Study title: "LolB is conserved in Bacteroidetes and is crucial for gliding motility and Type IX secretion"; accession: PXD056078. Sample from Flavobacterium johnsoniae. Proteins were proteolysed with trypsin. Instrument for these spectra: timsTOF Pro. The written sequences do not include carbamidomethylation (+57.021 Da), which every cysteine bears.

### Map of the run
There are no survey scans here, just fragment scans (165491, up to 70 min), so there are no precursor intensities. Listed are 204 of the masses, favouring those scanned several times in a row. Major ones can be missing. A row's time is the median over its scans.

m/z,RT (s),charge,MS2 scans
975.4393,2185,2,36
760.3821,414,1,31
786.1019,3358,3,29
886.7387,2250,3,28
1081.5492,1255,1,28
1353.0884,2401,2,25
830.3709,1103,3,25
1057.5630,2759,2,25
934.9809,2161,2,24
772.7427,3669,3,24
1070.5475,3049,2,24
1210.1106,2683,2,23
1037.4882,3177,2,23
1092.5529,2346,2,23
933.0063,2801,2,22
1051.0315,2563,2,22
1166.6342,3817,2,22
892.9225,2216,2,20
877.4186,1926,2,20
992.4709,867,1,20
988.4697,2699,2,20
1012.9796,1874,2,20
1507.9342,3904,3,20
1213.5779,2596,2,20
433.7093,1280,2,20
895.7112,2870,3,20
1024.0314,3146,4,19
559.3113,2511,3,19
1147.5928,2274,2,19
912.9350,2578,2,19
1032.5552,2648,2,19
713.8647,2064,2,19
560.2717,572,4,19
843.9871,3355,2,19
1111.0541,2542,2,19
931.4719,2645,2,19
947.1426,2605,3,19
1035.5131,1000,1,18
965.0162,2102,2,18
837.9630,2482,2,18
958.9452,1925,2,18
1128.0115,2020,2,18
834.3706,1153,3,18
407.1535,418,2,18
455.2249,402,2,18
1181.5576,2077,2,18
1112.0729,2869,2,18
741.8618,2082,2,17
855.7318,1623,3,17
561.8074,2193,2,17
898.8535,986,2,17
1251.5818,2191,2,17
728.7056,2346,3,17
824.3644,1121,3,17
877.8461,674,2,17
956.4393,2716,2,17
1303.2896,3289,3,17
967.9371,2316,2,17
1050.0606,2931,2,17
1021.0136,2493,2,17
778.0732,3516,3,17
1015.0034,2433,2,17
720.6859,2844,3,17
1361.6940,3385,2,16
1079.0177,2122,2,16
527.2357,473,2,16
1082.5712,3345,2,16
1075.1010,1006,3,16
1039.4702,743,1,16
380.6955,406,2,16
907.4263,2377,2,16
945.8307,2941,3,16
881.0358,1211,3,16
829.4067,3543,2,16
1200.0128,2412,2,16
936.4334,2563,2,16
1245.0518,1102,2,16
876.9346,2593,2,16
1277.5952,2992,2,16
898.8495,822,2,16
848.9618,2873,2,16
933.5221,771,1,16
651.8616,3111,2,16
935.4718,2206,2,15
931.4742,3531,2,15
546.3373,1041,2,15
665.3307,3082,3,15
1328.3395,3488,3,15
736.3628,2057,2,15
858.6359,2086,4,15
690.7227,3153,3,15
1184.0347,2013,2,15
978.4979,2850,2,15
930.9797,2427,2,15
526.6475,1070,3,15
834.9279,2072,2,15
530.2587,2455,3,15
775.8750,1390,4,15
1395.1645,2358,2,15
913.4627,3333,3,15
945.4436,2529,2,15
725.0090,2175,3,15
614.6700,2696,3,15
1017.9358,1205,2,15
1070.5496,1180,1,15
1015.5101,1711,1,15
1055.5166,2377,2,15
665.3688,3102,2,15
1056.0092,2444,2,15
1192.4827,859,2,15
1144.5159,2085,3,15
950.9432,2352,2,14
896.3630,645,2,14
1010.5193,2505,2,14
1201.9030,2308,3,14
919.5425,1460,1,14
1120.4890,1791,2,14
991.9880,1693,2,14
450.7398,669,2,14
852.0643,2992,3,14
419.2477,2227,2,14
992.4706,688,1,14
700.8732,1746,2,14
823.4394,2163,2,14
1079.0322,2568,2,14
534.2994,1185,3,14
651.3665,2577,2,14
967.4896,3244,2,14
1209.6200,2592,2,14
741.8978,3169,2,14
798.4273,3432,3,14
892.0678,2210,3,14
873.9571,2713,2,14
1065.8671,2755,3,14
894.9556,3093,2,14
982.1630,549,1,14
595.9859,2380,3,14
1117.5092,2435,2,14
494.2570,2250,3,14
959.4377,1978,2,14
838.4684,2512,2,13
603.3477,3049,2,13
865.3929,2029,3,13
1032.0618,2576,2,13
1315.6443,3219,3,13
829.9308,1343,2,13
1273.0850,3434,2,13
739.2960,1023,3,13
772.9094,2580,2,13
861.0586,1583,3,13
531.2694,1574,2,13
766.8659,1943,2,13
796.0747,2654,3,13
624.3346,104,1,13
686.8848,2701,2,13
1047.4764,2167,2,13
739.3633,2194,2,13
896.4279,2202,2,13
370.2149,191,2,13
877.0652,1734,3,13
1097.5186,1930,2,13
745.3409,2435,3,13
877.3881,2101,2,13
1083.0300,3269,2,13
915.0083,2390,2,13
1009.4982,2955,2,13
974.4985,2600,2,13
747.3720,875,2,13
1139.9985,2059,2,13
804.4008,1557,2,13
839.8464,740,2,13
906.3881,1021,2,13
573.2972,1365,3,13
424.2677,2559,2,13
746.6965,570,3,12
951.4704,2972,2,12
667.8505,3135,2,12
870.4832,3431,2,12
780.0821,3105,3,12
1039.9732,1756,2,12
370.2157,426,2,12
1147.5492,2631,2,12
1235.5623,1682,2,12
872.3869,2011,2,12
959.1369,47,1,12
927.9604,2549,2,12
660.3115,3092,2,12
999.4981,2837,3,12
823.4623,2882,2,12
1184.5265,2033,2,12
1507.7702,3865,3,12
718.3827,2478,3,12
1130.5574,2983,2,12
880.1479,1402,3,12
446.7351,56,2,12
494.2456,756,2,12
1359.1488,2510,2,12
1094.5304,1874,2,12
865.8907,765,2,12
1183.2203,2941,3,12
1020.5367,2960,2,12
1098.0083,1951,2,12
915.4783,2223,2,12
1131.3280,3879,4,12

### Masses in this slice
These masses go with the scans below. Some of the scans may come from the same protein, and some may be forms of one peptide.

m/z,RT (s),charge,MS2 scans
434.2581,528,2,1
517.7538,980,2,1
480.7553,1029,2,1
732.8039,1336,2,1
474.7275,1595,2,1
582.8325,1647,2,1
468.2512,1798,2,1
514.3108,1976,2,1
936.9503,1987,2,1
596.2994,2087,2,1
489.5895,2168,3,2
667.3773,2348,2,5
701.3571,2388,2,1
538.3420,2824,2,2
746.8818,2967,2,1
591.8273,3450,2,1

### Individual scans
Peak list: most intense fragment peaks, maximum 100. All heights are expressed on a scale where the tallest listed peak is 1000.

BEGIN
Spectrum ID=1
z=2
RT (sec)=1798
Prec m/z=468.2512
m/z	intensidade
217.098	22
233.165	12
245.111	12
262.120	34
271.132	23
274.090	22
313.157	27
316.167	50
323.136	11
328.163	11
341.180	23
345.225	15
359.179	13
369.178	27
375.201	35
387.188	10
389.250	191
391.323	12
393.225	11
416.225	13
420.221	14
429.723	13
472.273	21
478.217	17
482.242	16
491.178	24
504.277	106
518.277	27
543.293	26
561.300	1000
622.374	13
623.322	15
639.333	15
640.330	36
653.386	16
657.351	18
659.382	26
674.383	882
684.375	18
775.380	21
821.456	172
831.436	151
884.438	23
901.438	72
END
Matched peaks:
| m/z | ion |
|---|---|
| 389.250 | y(3) +TIR |
| 504.277 | y(4) +D |
| 561.300 | y(5) +G |
| 674.383 | y(6) +I |
| 821.456 | y(7) +F |
| 262.120 | b(2) +NF |
| 375.201 | b(3) +I |
| 543.293 | y(5)-H2O |
| 657.351 | y(6)-NH3 |
| 387.188 | internal-IGDT |
Interpretation: NFIGDTIR (confident, 99%)

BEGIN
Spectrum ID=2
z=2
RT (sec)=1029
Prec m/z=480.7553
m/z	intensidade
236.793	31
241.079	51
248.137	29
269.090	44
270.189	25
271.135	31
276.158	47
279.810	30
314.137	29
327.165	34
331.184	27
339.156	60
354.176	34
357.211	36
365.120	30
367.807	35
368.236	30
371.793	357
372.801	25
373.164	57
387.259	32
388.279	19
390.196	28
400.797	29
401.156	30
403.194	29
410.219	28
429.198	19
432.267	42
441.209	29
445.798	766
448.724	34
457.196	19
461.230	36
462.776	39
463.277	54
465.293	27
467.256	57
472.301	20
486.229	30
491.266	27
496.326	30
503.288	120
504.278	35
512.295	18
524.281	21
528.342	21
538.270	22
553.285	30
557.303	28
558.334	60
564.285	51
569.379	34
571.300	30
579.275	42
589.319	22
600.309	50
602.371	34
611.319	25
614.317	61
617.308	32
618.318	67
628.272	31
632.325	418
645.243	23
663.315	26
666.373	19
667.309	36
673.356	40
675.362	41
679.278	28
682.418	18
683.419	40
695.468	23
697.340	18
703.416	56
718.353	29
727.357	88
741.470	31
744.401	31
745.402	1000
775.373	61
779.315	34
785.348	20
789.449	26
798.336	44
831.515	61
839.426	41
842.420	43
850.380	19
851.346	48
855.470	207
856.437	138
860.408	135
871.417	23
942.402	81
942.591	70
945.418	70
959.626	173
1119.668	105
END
Matched peaks:
| m/z | ion |
|---|---|
| 276.158 | y(2) +EK |
| 390.196 | y(3) +N |
| 503.288 | y(4) +L |
| 632.325 | y(5) +E |
| 745.402 | y(6) +I |
| 571.300 | b(5) |
| 614.317 | y(5)-H2O |
| 855.470 | y(7)-H2O |
| 856.437 | y(7)-NH3 |
Interpretation: SQIELNEK (confident, 99%)

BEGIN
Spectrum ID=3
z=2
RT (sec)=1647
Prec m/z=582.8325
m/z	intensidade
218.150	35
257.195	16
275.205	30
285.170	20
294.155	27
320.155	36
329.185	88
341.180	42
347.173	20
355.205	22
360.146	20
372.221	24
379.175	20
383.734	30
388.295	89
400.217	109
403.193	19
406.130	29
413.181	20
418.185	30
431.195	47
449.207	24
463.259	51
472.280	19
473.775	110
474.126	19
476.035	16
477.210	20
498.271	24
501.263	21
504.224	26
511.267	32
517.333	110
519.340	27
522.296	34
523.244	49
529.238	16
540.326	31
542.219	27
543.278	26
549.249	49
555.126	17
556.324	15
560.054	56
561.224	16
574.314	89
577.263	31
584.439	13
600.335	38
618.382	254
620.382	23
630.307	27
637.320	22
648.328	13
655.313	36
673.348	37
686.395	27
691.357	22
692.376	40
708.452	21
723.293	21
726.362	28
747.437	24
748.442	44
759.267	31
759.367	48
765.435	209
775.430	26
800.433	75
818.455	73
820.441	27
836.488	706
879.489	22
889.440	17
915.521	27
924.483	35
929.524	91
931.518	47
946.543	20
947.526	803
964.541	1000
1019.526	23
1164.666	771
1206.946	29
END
Matched peaks:
| m/z | ion |
|---|---|
| 275.205 | y(2) +KK |
| 388.295 | y(3) +L |
| 517.333 | y(4) +E |
| 618.382 | y(5) +T |
| 836.488 | y(7) +AF |
| 964.541 | y(8) +Q |
| 329.185 | b(3) +SLQ |
| 400.217 | b(4) +A |
| 648.328 | b(6) +FT |
| 257.195 | y(2)-H2O |
| 747.437 | y(6)-H2O |
| 946.543 | y(8)-H2O |
| 947.526 | y(8)-NH3 |
| 473.775 | y(8)-H2O²⁺ |
| 759.367 | b(7)-H2O |
| 501.263 | b(9)-NH3²⁺ |
| 372.221 | a(4) |
| 574.314 | p-NH3²⁺ |
| 1164.666 | p |
| 347.173 | internal-QAF |
Interpretation: SLQAFTELKK (confident, 99%)

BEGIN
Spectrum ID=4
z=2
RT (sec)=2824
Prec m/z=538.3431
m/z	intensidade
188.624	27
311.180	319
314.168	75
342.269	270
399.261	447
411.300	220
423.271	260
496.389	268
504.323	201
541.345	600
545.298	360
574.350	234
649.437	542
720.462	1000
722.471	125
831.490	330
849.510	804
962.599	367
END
Matched peaks:
| m/z | ion |
|---|---|
| 649.437 | y(5) |
| 720.462 | y(6) +A |
| 849.510 | y(7) +E |
| 962.599 | y(8) +L |
| 831.490 | y(7)-H2O |
| 411.300 | internal-ALIL |
Interpretation: LLEALILYK (confident, 99%)

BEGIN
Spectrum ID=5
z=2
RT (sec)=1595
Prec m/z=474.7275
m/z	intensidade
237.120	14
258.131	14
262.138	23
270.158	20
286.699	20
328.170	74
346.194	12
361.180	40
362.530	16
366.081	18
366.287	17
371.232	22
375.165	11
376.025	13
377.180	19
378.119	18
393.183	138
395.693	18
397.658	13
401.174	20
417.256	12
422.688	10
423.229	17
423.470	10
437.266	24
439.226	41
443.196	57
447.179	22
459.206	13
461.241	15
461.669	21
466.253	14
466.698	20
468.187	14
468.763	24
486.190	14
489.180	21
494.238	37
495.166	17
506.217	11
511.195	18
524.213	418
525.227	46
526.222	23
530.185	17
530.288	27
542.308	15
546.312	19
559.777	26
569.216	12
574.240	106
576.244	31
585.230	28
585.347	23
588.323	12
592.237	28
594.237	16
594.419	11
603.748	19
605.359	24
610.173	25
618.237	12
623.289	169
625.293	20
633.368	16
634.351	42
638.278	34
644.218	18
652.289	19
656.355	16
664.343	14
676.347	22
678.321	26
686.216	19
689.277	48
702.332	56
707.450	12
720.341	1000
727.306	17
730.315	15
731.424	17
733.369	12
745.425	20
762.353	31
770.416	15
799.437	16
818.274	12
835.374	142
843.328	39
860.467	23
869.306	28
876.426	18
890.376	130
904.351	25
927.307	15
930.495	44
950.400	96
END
Matched peaks:
| m/z | ion |
|---|---|
| 262.138 | y(2) +DK |
| 393.183 | y(3) +M |
| 524.213 | y(4) +M |
| 623.289 | y(5) +V |
| 720.341 | y(6) +P |
| 835.374 | y(7) +D |
| 375.165 | y(3)-H2O |
| 506.217 | y(4)-H2O |
| 702.332 | y(6)-H2O |
| 328.170 | internal-PVM |
| 443.196 | internal-DPVM |
| 459.206 | internal-PVMM |
| 574.240 | internal-PVMMD |
Interpretation: LDPVMMDK (confident, 99%)

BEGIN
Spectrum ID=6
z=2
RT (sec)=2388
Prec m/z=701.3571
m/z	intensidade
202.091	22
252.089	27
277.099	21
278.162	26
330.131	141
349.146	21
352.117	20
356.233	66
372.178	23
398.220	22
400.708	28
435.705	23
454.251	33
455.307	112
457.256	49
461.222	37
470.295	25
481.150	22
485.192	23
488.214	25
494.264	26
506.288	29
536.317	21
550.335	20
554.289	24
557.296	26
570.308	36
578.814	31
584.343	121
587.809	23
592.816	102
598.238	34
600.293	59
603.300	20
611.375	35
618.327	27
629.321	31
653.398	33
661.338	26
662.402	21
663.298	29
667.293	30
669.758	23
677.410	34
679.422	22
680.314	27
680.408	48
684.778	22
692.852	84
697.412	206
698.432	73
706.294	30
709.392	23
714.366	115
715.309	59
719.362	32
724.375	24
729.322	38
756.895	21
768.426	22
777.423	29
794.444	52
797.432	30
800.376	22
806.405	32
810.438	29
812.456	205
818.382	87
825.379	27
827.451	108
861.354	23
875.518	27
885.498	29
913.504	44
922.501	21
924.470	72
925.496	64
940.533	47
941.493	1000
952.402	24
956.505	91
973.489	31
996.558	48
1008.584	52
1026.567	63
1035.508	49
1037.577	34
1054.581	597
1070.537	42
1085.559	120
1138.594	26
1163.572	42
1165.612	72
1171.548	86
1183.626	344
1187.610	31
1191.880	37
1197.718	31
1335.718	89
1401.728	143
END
Matched peaks:
| m/z | ion |
|---|---|
| 461.222 | y(4) |
| 818.382 | y(7) +IDE |
| 356.233 | b(3) +NLK |
| 584.343 | b(5) +VE |
| 812.456 | b(7) +ID |
| 941.493 | b(8) +E |
| 1054.581 | b(9) +L |
| 1183.626 | b(10) +E |
| 330.131 | y(3)-H2O |
| 800.376 | y(7)-H2O |
| 679.422 | b(6)-H2O |
| 680.408 | b(6)-NH3 |
| 794.444 | b(7)-H2O |
| 398.220 | b(7)-NH3²⁺ |
| 924.470 | b(8)-NH3 |
| 1165.612 | b(10)-H2O |
| 913.504 | a(8) |
| 692.852 | p-NH3²⁺ |
| 372.178 | internal-ELE |
Interpretation: NLKVEIDELEEA (confident, 99%)

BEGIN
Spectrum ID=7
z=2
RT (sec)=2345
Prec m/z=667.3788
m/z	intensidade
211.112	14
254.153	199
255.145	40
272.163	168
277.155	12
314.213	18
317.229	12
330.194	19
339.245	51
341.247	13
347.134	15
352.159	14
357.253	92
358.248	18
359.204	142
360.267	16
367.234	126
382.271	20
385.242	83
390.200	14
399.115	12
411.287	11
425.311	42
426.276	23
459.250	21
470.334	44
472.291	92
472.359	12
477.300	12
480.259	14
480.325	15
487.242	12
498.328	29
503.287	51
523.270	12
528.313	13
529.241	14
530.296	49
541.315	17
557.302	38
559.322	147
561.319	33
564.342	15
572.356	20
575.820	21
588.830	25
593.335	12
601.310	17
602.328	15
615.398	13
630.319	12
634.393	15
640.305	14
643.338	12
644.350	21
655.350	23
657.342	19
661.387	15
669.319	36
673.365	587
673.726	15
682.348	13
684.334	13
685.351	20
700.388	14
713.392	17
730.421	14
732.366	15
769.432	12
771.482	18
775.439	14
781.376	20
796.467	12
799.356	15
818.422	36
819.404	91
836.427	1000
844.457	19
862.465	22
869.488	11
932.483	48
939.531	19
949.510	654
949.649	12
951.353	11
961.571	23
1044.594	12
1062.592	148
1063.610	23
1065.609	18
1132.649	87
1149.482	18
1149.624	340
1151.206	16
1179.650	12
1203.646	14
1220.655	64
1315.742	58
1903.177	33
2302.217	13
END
Matched peaks:
| m/z | ion |
|---|---|
| 359.204 | y(3) +SPR |
| 472.291 | y(4) +L |
| 559.322 | y(5) +S |
| 673.365 | y(6) +N |
| 836.427 | y(7) +Y |
| 949.510 | y(8) +L |
| 1149.624 | y(10) +SL |
| 1220.655 | y(11) +A |
| 272.163 | b(3) +IAS |
| 385.242 | b(4) +L |
| 498.328 | b(5) +L |
| 661.387 | b(6) +Y |
| 775.439 | b(7) +N |
| 862.465 | b(8) +S |
| 1062.592 | b(10) +LS |
| 255.145 | y(2)-NH3 |
| 541.315 | y(5)-H2O |
| 655.350 | y(6)-H2O |
| 818.422 | y(7)-H2O |
| 819.404 | y(7)-NH3 |
| 932.483 | y(8)-NH3 |
| 1044.594 | y(9)-H2O |
| 1203.646 | y(11)-NH3 |
| 602.328 | y(11)-NH3²⁺ |
| 254.153 | b(3)-H2O |
| 367.234 | b(4)-H2O |
| 480.325 | b(5)-H2O |
| 844.457 | b(8)-H2O |
| 357.253 | a(4) |
| 470.334 | a(5) |
| 277.155 | internal-LY |
Interpretation: IASLLYNSLSPR (confident, 99%)

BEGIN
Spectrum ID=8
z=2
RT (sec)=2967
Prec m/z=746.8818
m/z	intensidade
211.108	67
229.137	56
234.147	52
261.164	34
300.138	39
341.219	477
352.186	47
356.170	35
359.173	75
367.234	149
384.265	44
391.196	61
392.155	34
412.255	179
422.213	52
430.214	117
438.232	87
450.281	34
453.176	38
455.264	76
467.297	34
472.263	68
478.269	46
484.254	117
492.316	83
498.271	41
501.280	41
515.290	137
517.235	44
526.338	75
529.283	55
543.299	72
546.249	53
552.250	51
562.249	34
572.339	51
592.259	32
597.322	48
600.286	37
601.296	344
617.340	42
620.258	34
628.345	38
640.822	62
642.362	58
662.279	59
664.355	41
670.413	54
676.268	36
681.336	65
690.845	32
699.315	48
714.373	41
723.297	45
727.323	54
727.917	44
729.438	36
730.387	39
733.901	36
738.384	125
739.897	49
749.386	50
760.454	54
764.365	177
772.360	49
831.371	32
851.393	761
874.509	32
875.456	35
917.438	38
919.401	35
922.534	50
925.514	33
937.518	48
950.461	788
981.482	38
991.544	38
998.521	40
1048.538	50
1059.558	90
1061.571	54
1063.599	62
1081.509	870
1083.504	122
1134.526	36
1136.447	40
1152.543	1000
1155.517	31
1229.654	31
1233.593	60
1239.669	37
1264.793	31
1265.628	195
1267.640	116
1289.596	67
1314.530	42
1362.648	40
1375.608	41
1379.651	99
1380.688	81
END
Matched peaks:
| m/z | ion |
|---|---|
| 234.147 | y(2) +SK |
| 438.232 | y(4) +FG |
| 601.296 | y(5) +Y |
| 764.365 | y(6) +Y |
| 851.393 | y(7) +S |
| 950.461 | y(8) +V |
| 1081.509 | y(9) +M |
| 1152.543 | y(10) +A |
| 1265.628 | y(11) +I |
| 1379.651 | y(12) +N |
| 341.219 | b(3) +INI |
| 412.255 | b(4) +A |
| 543.299 | b(5) +M |
| 642.362 | b(6) +V |
| 1134.526 | y(10)-H2O |
| 1362.648 | y(12)-NH3 |
| 681.336 | y(12)-H2O²⁺ |
| 211.108 | b(2)-NH3 |
| 430.214 | internal-NIAM |
Interpretation: INIAMVSYYFGSK (confident, 99%)

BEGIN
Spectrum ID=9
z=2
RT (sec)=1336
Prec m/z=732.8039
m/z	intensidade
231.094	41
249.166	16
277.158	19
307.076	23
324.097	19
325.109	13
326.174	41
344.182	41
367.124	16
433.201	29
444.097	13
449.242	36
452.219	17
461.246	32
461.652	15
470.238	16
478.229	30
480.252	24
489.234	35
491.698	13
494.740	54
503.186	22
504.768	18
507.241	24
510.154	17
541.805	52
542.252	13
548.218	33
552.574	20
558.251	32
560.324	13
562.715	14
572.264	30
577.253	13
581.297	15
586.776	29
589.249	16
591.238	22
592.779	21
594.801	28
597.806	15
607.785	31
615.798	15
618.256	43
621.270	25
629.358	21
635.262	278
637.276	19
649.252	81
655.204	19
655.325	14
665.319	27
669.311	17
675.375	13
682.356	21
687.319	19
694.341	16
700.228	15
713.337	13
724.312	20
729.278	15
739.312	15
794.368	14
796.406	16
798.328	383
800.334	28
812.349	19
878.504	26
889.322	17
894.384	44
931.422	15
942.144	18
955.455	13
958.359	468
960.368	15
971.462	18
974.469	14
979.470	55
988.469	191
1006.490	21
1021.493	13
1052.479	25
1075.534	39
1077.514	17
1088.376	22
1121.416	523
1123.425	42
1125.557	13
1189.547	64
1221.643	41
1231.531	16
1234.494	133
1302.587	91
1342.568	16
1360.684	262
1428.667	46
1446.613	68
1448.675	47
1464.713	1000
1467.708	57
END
Matched peaks:
| m/z | ion |
|---|---|
| 433.201 | y(3) +EER |
| 635.262 | y(5) +SD |
| 798.328 | y(6) +Y |
| 958.359 | y(7) +C |
| 1121.416 | y(8) +Y |
| 1234.494 | y(9) +I |
| 231.094 | b(2) +ET |
| 344.182 | b(3) +I |
| 507.241 | b(4) +Y |
| 326.174 | b(3)-H2O |
| 489.234 | b(4)-H2O |
Interpretation: ETIYCYSDEER (confident, 99%)

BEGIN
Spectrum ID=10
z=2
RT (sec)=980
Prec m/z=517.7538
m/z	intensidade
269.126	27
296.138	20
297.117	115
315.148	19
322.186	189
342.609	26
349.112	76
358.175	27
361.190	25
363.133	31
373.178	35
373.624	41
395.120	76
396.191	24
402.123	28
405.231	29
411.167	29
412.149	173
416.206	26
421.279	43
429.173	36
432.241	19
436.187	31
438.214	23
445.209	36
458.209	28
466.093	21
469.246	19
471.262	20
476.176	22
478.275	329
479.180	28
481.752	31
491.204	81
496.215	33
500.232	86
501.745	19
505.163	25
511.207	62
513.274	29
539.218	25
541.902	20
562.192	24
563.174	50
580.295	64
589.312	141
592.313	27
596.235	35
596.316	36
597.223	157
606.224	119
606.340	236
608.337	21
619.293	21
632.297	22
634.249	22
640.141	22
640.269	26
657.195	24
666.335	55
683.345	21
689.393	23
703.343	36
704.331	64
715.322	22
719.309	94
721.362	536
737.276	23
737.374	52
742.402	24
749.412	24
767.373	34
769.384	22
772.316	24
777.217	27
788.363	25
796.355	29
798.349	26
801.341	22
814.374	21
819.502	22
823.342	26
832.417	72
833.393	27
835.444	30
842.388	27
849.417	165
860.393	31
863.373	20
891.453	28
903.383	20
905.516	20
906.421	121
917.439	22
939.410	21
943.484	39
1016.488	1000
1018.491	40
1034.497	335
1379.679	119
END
Matched peaks:
| m/z | ion |
|---|---|
| 322.186 | y(2) +FR |
| 478.275 | y(4) +GV |
| 606.340 | y(5) +Q |
| 721.362 | y(6) +D |
| 361.190 | y(6)²⁺ |
| 849.417 | y(7) +Q |
| 429.173 | b(4) |
| 860.393 | b(8) |
| 589.312 | y(5)-NH3 |
| 703.343 | y(6)-H2O |
| 704.331 | y(6)-NH3 |
| 416.206 | y(7)-H2O²⁺ |
| 445.209 | y(8)-NH3²⁺ |
| 296.138 | b(3)-H2O |
| 297.117 | b(3)-NH3 |
| 411.167 | b(4)-H2O |
| 412.149 | b(4)-NH3 |
| 539.218 | b(5)-H2O |
| 596.235 | b(6)-H2O |
| 597.223 | b(6)-NH3 |
| 842.388 | b(8)-H2O |
| 1034.497 | p |
Interpretation: QGQDQGVFR (confident, 99%)

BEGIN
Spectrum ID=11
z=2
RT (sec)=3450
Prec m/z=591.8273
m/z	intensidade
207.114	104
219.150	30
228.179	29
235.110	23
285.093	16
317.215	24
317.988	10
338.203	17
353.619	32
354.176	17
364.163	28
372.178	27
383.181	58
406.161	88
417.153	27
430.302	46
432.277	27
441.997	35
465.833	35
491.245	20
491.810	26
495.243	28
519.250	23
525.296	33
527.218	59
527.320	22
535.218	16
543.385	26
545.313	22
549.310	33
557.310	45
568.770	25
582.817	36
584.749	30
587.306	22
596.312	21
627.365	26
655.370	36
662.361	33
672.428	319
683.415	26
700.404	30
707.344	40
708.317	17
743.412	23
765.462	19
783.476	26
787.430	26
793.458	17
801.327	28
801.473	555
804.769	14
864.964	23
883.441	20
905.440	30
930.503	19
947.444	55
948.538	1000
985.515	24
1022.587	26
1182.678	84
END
Matched peaks:
| m/z | ion |
|---|---|
| 317.215 | y(3) +GLK |
| 430.302 | y(4) +L |
| 543.385 | y(5) +L |
| 672.428 | y(6) +E |
| 801.473 | y(7) +E |
| 948.538 | y(8) +F |
| 235.110 | b(2) +SF |
| 364.163 | b(3)-H2O |
| 905.440 | b(8)-H2O |
| 207.114 | a(2) |
| 582.817 | p-H2O²⁺ |
| 372.178 | internal-EEL |
| 406.161 | internal-FEE |
Interpretation: SFFEELLGLK (confident, 99%)

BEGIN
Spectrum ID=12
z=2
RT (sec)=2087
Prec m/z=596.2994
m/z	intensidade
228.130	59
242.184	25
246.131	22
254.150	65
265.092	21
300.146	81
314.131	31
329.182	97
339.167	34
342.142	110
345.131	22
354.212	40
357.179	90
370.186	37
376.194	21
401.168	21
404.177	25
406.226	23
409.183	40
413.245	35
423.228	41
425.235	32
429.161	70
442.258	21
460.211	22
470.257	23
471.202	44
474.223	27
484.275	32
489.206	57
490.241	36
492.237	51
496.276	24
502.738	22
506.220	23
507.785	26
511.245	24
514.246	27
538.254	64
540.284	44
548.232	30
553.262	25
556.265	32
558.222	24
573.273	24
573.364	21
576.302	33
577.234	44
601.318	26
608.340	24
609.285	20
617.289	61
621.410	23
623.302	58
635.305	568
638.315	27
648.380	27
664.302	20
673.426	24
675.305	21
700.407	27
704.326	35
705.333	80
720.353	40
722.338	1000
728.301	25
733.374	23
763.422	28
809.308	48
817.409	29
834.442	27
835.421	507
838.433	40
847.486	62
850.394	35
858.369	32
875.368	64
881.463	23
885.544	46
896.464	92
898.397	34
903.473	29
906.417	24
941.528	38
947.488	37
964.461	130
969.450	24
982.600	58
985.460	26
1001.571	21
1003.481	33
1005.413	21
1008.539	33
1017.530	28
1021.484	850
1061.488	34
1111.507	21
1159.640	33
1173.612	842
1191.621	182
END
Matched peaks:
| m/z | ion |
|---|---|
| 423.228 | y(3) +EFK |
| 538.254 | y(4) +D |
| 635.305 | y(5) +P |
| 722.338 | y(6) +S |
| 835.421 | y(7) +I |
| 964.461 | y(8) +E |
| 1021.484 | y(9) +G |
| 511.245 | y(9)²⁺ |
| 228.130 | b(3) +GLG |
| 357.179 | b(4) +E |
| 470.257 | b(5) +I |
| 617.289 | y(5)-H2O |
| 704.326 | y(6)-H2O |
| 817.409 | y(7)-H2O |
| 474.223 | y(8)-NH3²⁺ |
| 1003.481 | y(9)-H2O |
| 502.738 | y(9)-NH3²⁺ |
| 339.167 | b(4)-H2O |
| 329.182 | a(4) |
| 429.161 | internal-SPDE |
Interpretation: GLGEISPDEFK (confident, 99%)

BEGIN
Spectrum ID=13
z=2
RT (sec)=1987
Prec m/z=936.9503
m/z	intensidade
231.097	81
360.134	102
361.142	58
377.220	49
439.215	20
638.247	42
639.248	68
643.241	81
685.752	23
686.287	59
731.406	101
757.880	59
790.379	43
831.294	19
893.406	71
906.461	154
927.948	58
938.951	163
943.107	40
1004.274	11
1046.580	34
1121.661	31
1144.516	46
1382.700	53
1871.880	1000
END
Matched peaks:
| m/z | ion |
|---|---|
| 731.406 | y(6) |
| 1382.700 | y(11) |
| 231.097 | b(2) +TE |
| 638.247 | b(5) +EMF |
Interpretation: TEEMFNNYINNDLKK (probable, 90%)

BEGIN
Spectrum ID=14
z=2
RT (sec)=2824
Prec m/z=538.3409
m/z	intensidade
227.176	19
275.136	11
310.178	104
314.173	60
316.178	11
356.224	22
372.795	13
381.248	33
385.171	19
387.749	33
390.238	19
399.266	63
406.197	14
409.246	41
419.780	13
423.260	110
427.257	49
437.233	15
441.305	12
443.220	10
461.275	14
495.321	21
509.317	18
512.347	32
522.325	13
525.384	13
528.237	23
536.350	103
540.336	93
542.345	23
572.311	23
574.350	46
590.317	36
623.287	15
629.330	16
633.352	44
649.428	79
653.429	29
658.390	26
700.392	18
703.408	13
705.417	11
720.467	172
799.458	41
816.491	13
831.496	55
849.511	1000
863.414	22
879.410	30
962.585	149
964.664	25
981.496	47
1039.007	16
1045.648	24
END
The same precursor as scan 4 and at about the same time. Recurring here: that scan's y(5), y(6), y(7) and y(8).
Matched peaks:
| m/z | ion |
|---|---|
| 310.178 | y(2) +YK |
| 423.260 | y(3) +L |
| 536.350 | y(4) +I |
| 649.428 | y(5) +L |
| 720.467 | y(6) +A |
| 849.511 | y(7) +E |
| 962.585 | y(8) +L |
| 227.176 | b(2) +LL |
| 356.224 | b(3) +E |
| 427.257 | b(4) +A |
| 540.336 | b(5) +L |
| 653.429 | b(6) +I |
| 831.496 | y(7)-H2O |
| 409.246 | b(4)-H2O |
| 522.325 | b(5)-H2O |
| 512.347 | a(5) |
| 314.173 | internal-LEA |
| 390.238 | internal-ILY |
Interpretation: LLEALILYK (confident, 99%)

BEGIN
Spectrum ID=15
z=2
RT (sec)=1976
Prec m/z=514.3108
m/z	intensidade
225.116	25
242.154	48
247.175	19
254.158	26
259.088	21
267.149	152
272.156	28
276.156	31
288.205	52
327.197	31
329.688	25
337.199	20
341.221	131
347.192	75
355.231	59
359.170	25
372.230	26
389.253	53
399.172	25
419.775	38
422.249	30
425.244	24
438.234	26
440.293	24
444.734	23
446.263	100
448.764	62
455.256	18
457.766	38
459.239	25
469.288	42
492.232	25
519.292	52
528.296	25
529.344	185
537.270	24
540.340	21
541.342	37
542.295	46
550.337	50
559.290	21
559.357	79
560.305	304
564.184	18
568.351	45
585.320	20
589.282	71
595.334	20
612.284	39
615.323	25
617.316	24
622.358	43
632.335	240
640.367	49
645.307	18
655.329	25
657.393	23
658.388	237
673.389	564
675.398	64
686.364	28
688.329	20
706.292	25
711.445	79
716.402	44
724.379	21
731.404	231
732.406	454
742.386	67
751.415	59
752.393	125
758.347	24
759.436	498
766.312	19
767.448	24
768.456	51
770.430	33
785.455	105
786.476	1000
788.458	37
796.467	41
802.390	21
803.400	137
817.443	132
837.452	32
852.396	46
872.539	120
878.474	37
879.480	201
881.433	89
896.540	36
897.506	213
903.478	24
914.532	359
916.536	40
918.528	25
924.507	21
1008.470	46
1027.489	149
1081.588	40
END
Matched peaks:
| m/z | ion |
|---|---|
| 276.156 | y(2) +EK |
| 347.192 | y(3) +A |
| 446.263 | y(4) +V |
| 560.305 | y(5) +N |
| 673.389 | y(6) +L |
| 337.199 | y(6)²⁺ |
| 786.476 | y(7) +I |
| 914.532 | y(8) +Q |
| 457.766 | y(8)²⁺ |
| 242.154 | b(2) +IQ |
| 355.231 | b(3) +I |
| 542.295 | y(5)-H2O |
| 768.456 | y(7)-H2O |
| 897.506 | y(8)-NH3 |
| 448.764 | y(8)-H2O²⁺ |
| 341.221 | internal-ILN |
Interpretation: IQILNVAEK (confident, 99%)
Probably co-isolated: FFVNETIR, 2+, precursor 513.28. Ions: y(2) 288.205, y(3) 389.253, y(5) 632.335, y(6) 731.404, y(7) 878.474

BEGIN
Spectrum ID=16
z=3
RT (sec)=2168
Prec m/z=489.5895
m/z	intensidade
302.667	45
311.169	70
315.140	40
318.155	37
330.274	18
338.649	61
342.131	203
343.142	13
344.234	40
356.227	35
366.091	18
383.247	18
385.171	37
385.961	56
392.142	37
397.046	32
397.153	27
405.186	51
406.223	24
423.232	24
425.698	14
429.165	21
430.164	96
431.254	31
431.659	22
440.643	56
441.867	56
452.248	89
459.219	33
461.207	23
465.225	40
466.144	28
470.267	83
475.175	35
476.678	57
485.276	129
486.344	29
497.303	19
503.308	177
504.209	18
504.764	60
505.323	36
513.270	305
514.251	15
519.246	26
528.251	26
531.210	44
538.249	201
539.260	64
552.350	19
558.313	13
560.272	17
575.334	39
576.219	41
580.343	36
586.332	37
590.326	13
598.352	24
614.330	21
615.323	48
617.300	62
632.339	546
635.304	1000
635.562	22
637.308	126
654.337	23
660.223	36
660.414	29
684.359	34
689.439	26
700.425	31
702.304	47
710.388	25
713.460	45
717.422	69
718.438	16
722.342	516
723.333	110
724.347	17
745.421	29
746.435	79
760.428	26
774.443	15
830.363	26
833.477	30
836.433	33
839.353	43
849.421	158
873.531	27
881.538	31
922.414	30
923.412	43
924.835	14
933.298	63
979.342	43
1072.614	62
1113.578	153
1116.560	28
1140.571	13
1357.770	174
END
Against scan 12, this peptide measures about 275.16 Da heavier. The peaks in common include scan 12's y(4), y(5) and y(6). Moved by the same mass: scan 12's b(4) to 632.339 (b(6) here), b(5) to 745.421 (b(7) here).
Matched peaks:
| m/z | ion |
|---|---|
| 538.249 | y(4) |
| 635.304 | y(5) +P |
| 318.155 | y(5)²⁺ |
| 722.342 | y(6) +S |
| 632.339 | b(6) |
| 745.421 | b(7) +I |
| 617.300 | y(5)-H2O |
| 1116.560 | y(10)-H2O |
| 614.330 | b(6)-H2O |
| 514.251 | b(10)-NH3²⁺ |
| 342.131 | internal-PDE |
| 356.227 | internal-KGLG |
| 392.142 | internal-DEF |
Interpretation: FKGLGEISPDEFK (probable, 90%)

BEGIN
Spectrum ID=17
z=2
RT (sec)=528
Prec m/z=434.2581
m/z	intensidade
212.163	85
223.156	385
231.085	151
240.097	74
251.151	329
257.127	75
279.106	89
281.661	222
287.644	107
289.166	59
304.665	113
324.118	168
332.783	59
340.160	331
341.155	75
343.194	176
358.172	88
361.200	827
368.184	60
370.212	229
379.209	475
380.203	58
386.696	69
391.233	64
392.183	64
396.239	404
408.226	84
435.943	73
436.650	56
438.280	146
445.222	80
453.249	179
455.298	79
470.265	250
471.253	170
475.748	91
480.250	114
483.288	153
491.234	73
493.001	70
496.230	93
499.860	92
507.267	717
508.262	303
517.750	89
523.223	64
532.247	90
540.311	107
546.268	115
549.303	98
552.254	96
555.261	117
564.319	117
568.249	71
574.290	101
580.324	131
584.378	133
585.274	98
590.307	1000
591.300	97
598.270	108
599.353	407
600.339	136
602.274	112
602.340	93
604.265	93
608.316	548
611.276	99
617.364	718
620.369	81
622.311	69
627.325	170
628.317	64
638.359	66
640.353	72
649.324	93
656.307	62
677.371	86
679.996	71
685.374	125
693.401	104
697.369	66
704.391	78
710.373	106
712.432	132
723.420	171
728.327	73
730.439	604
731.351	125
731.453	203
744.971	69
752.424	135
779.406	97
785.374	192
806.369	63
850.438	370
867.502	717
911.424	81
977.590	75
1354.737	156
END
Matched peaks:
| m/z | ion |
|---|---|
| 617.364 | y(5) |
| 730.439 | y(6) +I |
| 251.151 | b(2) +HI |
| 379.209 | b(3) +Q |
| 507.267 | b(4) +Q |
| 608.316 | b(5) +T |
| 304.665 | b(5)²⁺ |
| 361.200 | b(6)²⁺ +I |
| 599.353 | y(5)-H2O |
| 600.339 | y(5)-NH3 |
| 712.432 | y(6)-H2O |
| 590.307 | b(5)-H2O |
| 223.156 | a(2) |
| 580.324 | a(5) |
| 867.502 | p |
| 340.160 | internal-QQT-H2O |
| 358.172 | internal-QQT |
| 370.212 | internal-IQQ |
| 471.253 | internal-IQQT |
Interpretation: HIQQTIK (confident, 98%)

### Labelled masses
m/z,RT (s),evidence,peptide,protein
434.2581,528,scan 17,HIQQTIK,"Transcriptional regulator, TetR family (A5FA63)"
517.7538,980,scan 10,QGQDQGVFR,"Transcriptional regulator, TetR family (A5FA63)"
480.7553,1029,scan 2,SQIELNEK,"Transcriptional regulator, TetR family (A5FA63)"
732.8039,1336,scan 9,ETIYCYSDEER,DNA topoisomerase (ATP-hydrolyzing) (A0A1M5P320)
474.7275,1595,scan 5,LDPVMMDK,DNA topoisomerase (ATP-hydrolyzing) (A0A1M5P320)
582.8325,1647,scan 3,SLQAFTELKK,"Transcriptional regulator, TetR family (A5FA63)"
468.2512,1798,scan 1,NFIGDTIR,DNA topoisomerase (ATP-hydrolyzing) (A0A1M5P320)
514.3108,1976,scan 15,IQILNVAEK,"Transcriptional regulator, TetR family (A5FA63)"
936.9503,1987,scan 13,TEEMFNNYINNDLKK,"Transcriptional regulator, TetR family (A5FA63)"
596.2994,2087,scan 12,GLGEISPDEFK,DNA topoisomerase (ATP-hydrolyzing) (A0A1M5P320)
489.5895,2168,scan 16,FKGLGEISPDEFK,DNA topoisomerase (ATP-hydrolyzing) (A0A1M5P320)
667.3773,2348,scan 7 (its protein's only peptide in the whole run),IASLLYNSLSPR,"NDP-sugar epimerase, includes UDP-GlcNAc-inverting 4,6-dehydratase FlaA1 and capsular polysaccharide biosynthesis protein EpsC (A0A1M5L326) (rests on one peptide)"
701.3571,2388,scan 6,NLKVEIDELEEA,DNA topoisomerase (ATP-hydrolyzing) (A0A1M5P320)
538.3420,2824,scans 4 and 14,LLEALILYK,"Transcriptional regulator, TetR family (A5FA63)"
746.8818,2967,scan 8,INIAMVSYYFGSK,"Transcriptional regulator, TetR family (A5FA63)"
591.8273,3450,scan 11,SFFEELLGLK,"Transcriptional regulator, TetR family (A5FA63)"

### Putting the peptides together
- Scans 1, 5, 6, 9, 12 and 16: 6 peptides of DNA topoisomerase (ATP-hydrolyzing) (SAMN05444388_105218, A0A1M5P320). These scans cover residues 531-541, 557-585 and 611-622 of its 622 residues.
- Scans 2, 3, 4, 8, 10, 11, 13, 14, 15 and 17: 9 peptides of Transcriptional regulator, TetR family (Fjoh_4901, A5FA63). These scans cover residues 2-9, 11-19, 40-52, 55-63, 118-127, 139-147 and 171-202 of its 209 residues.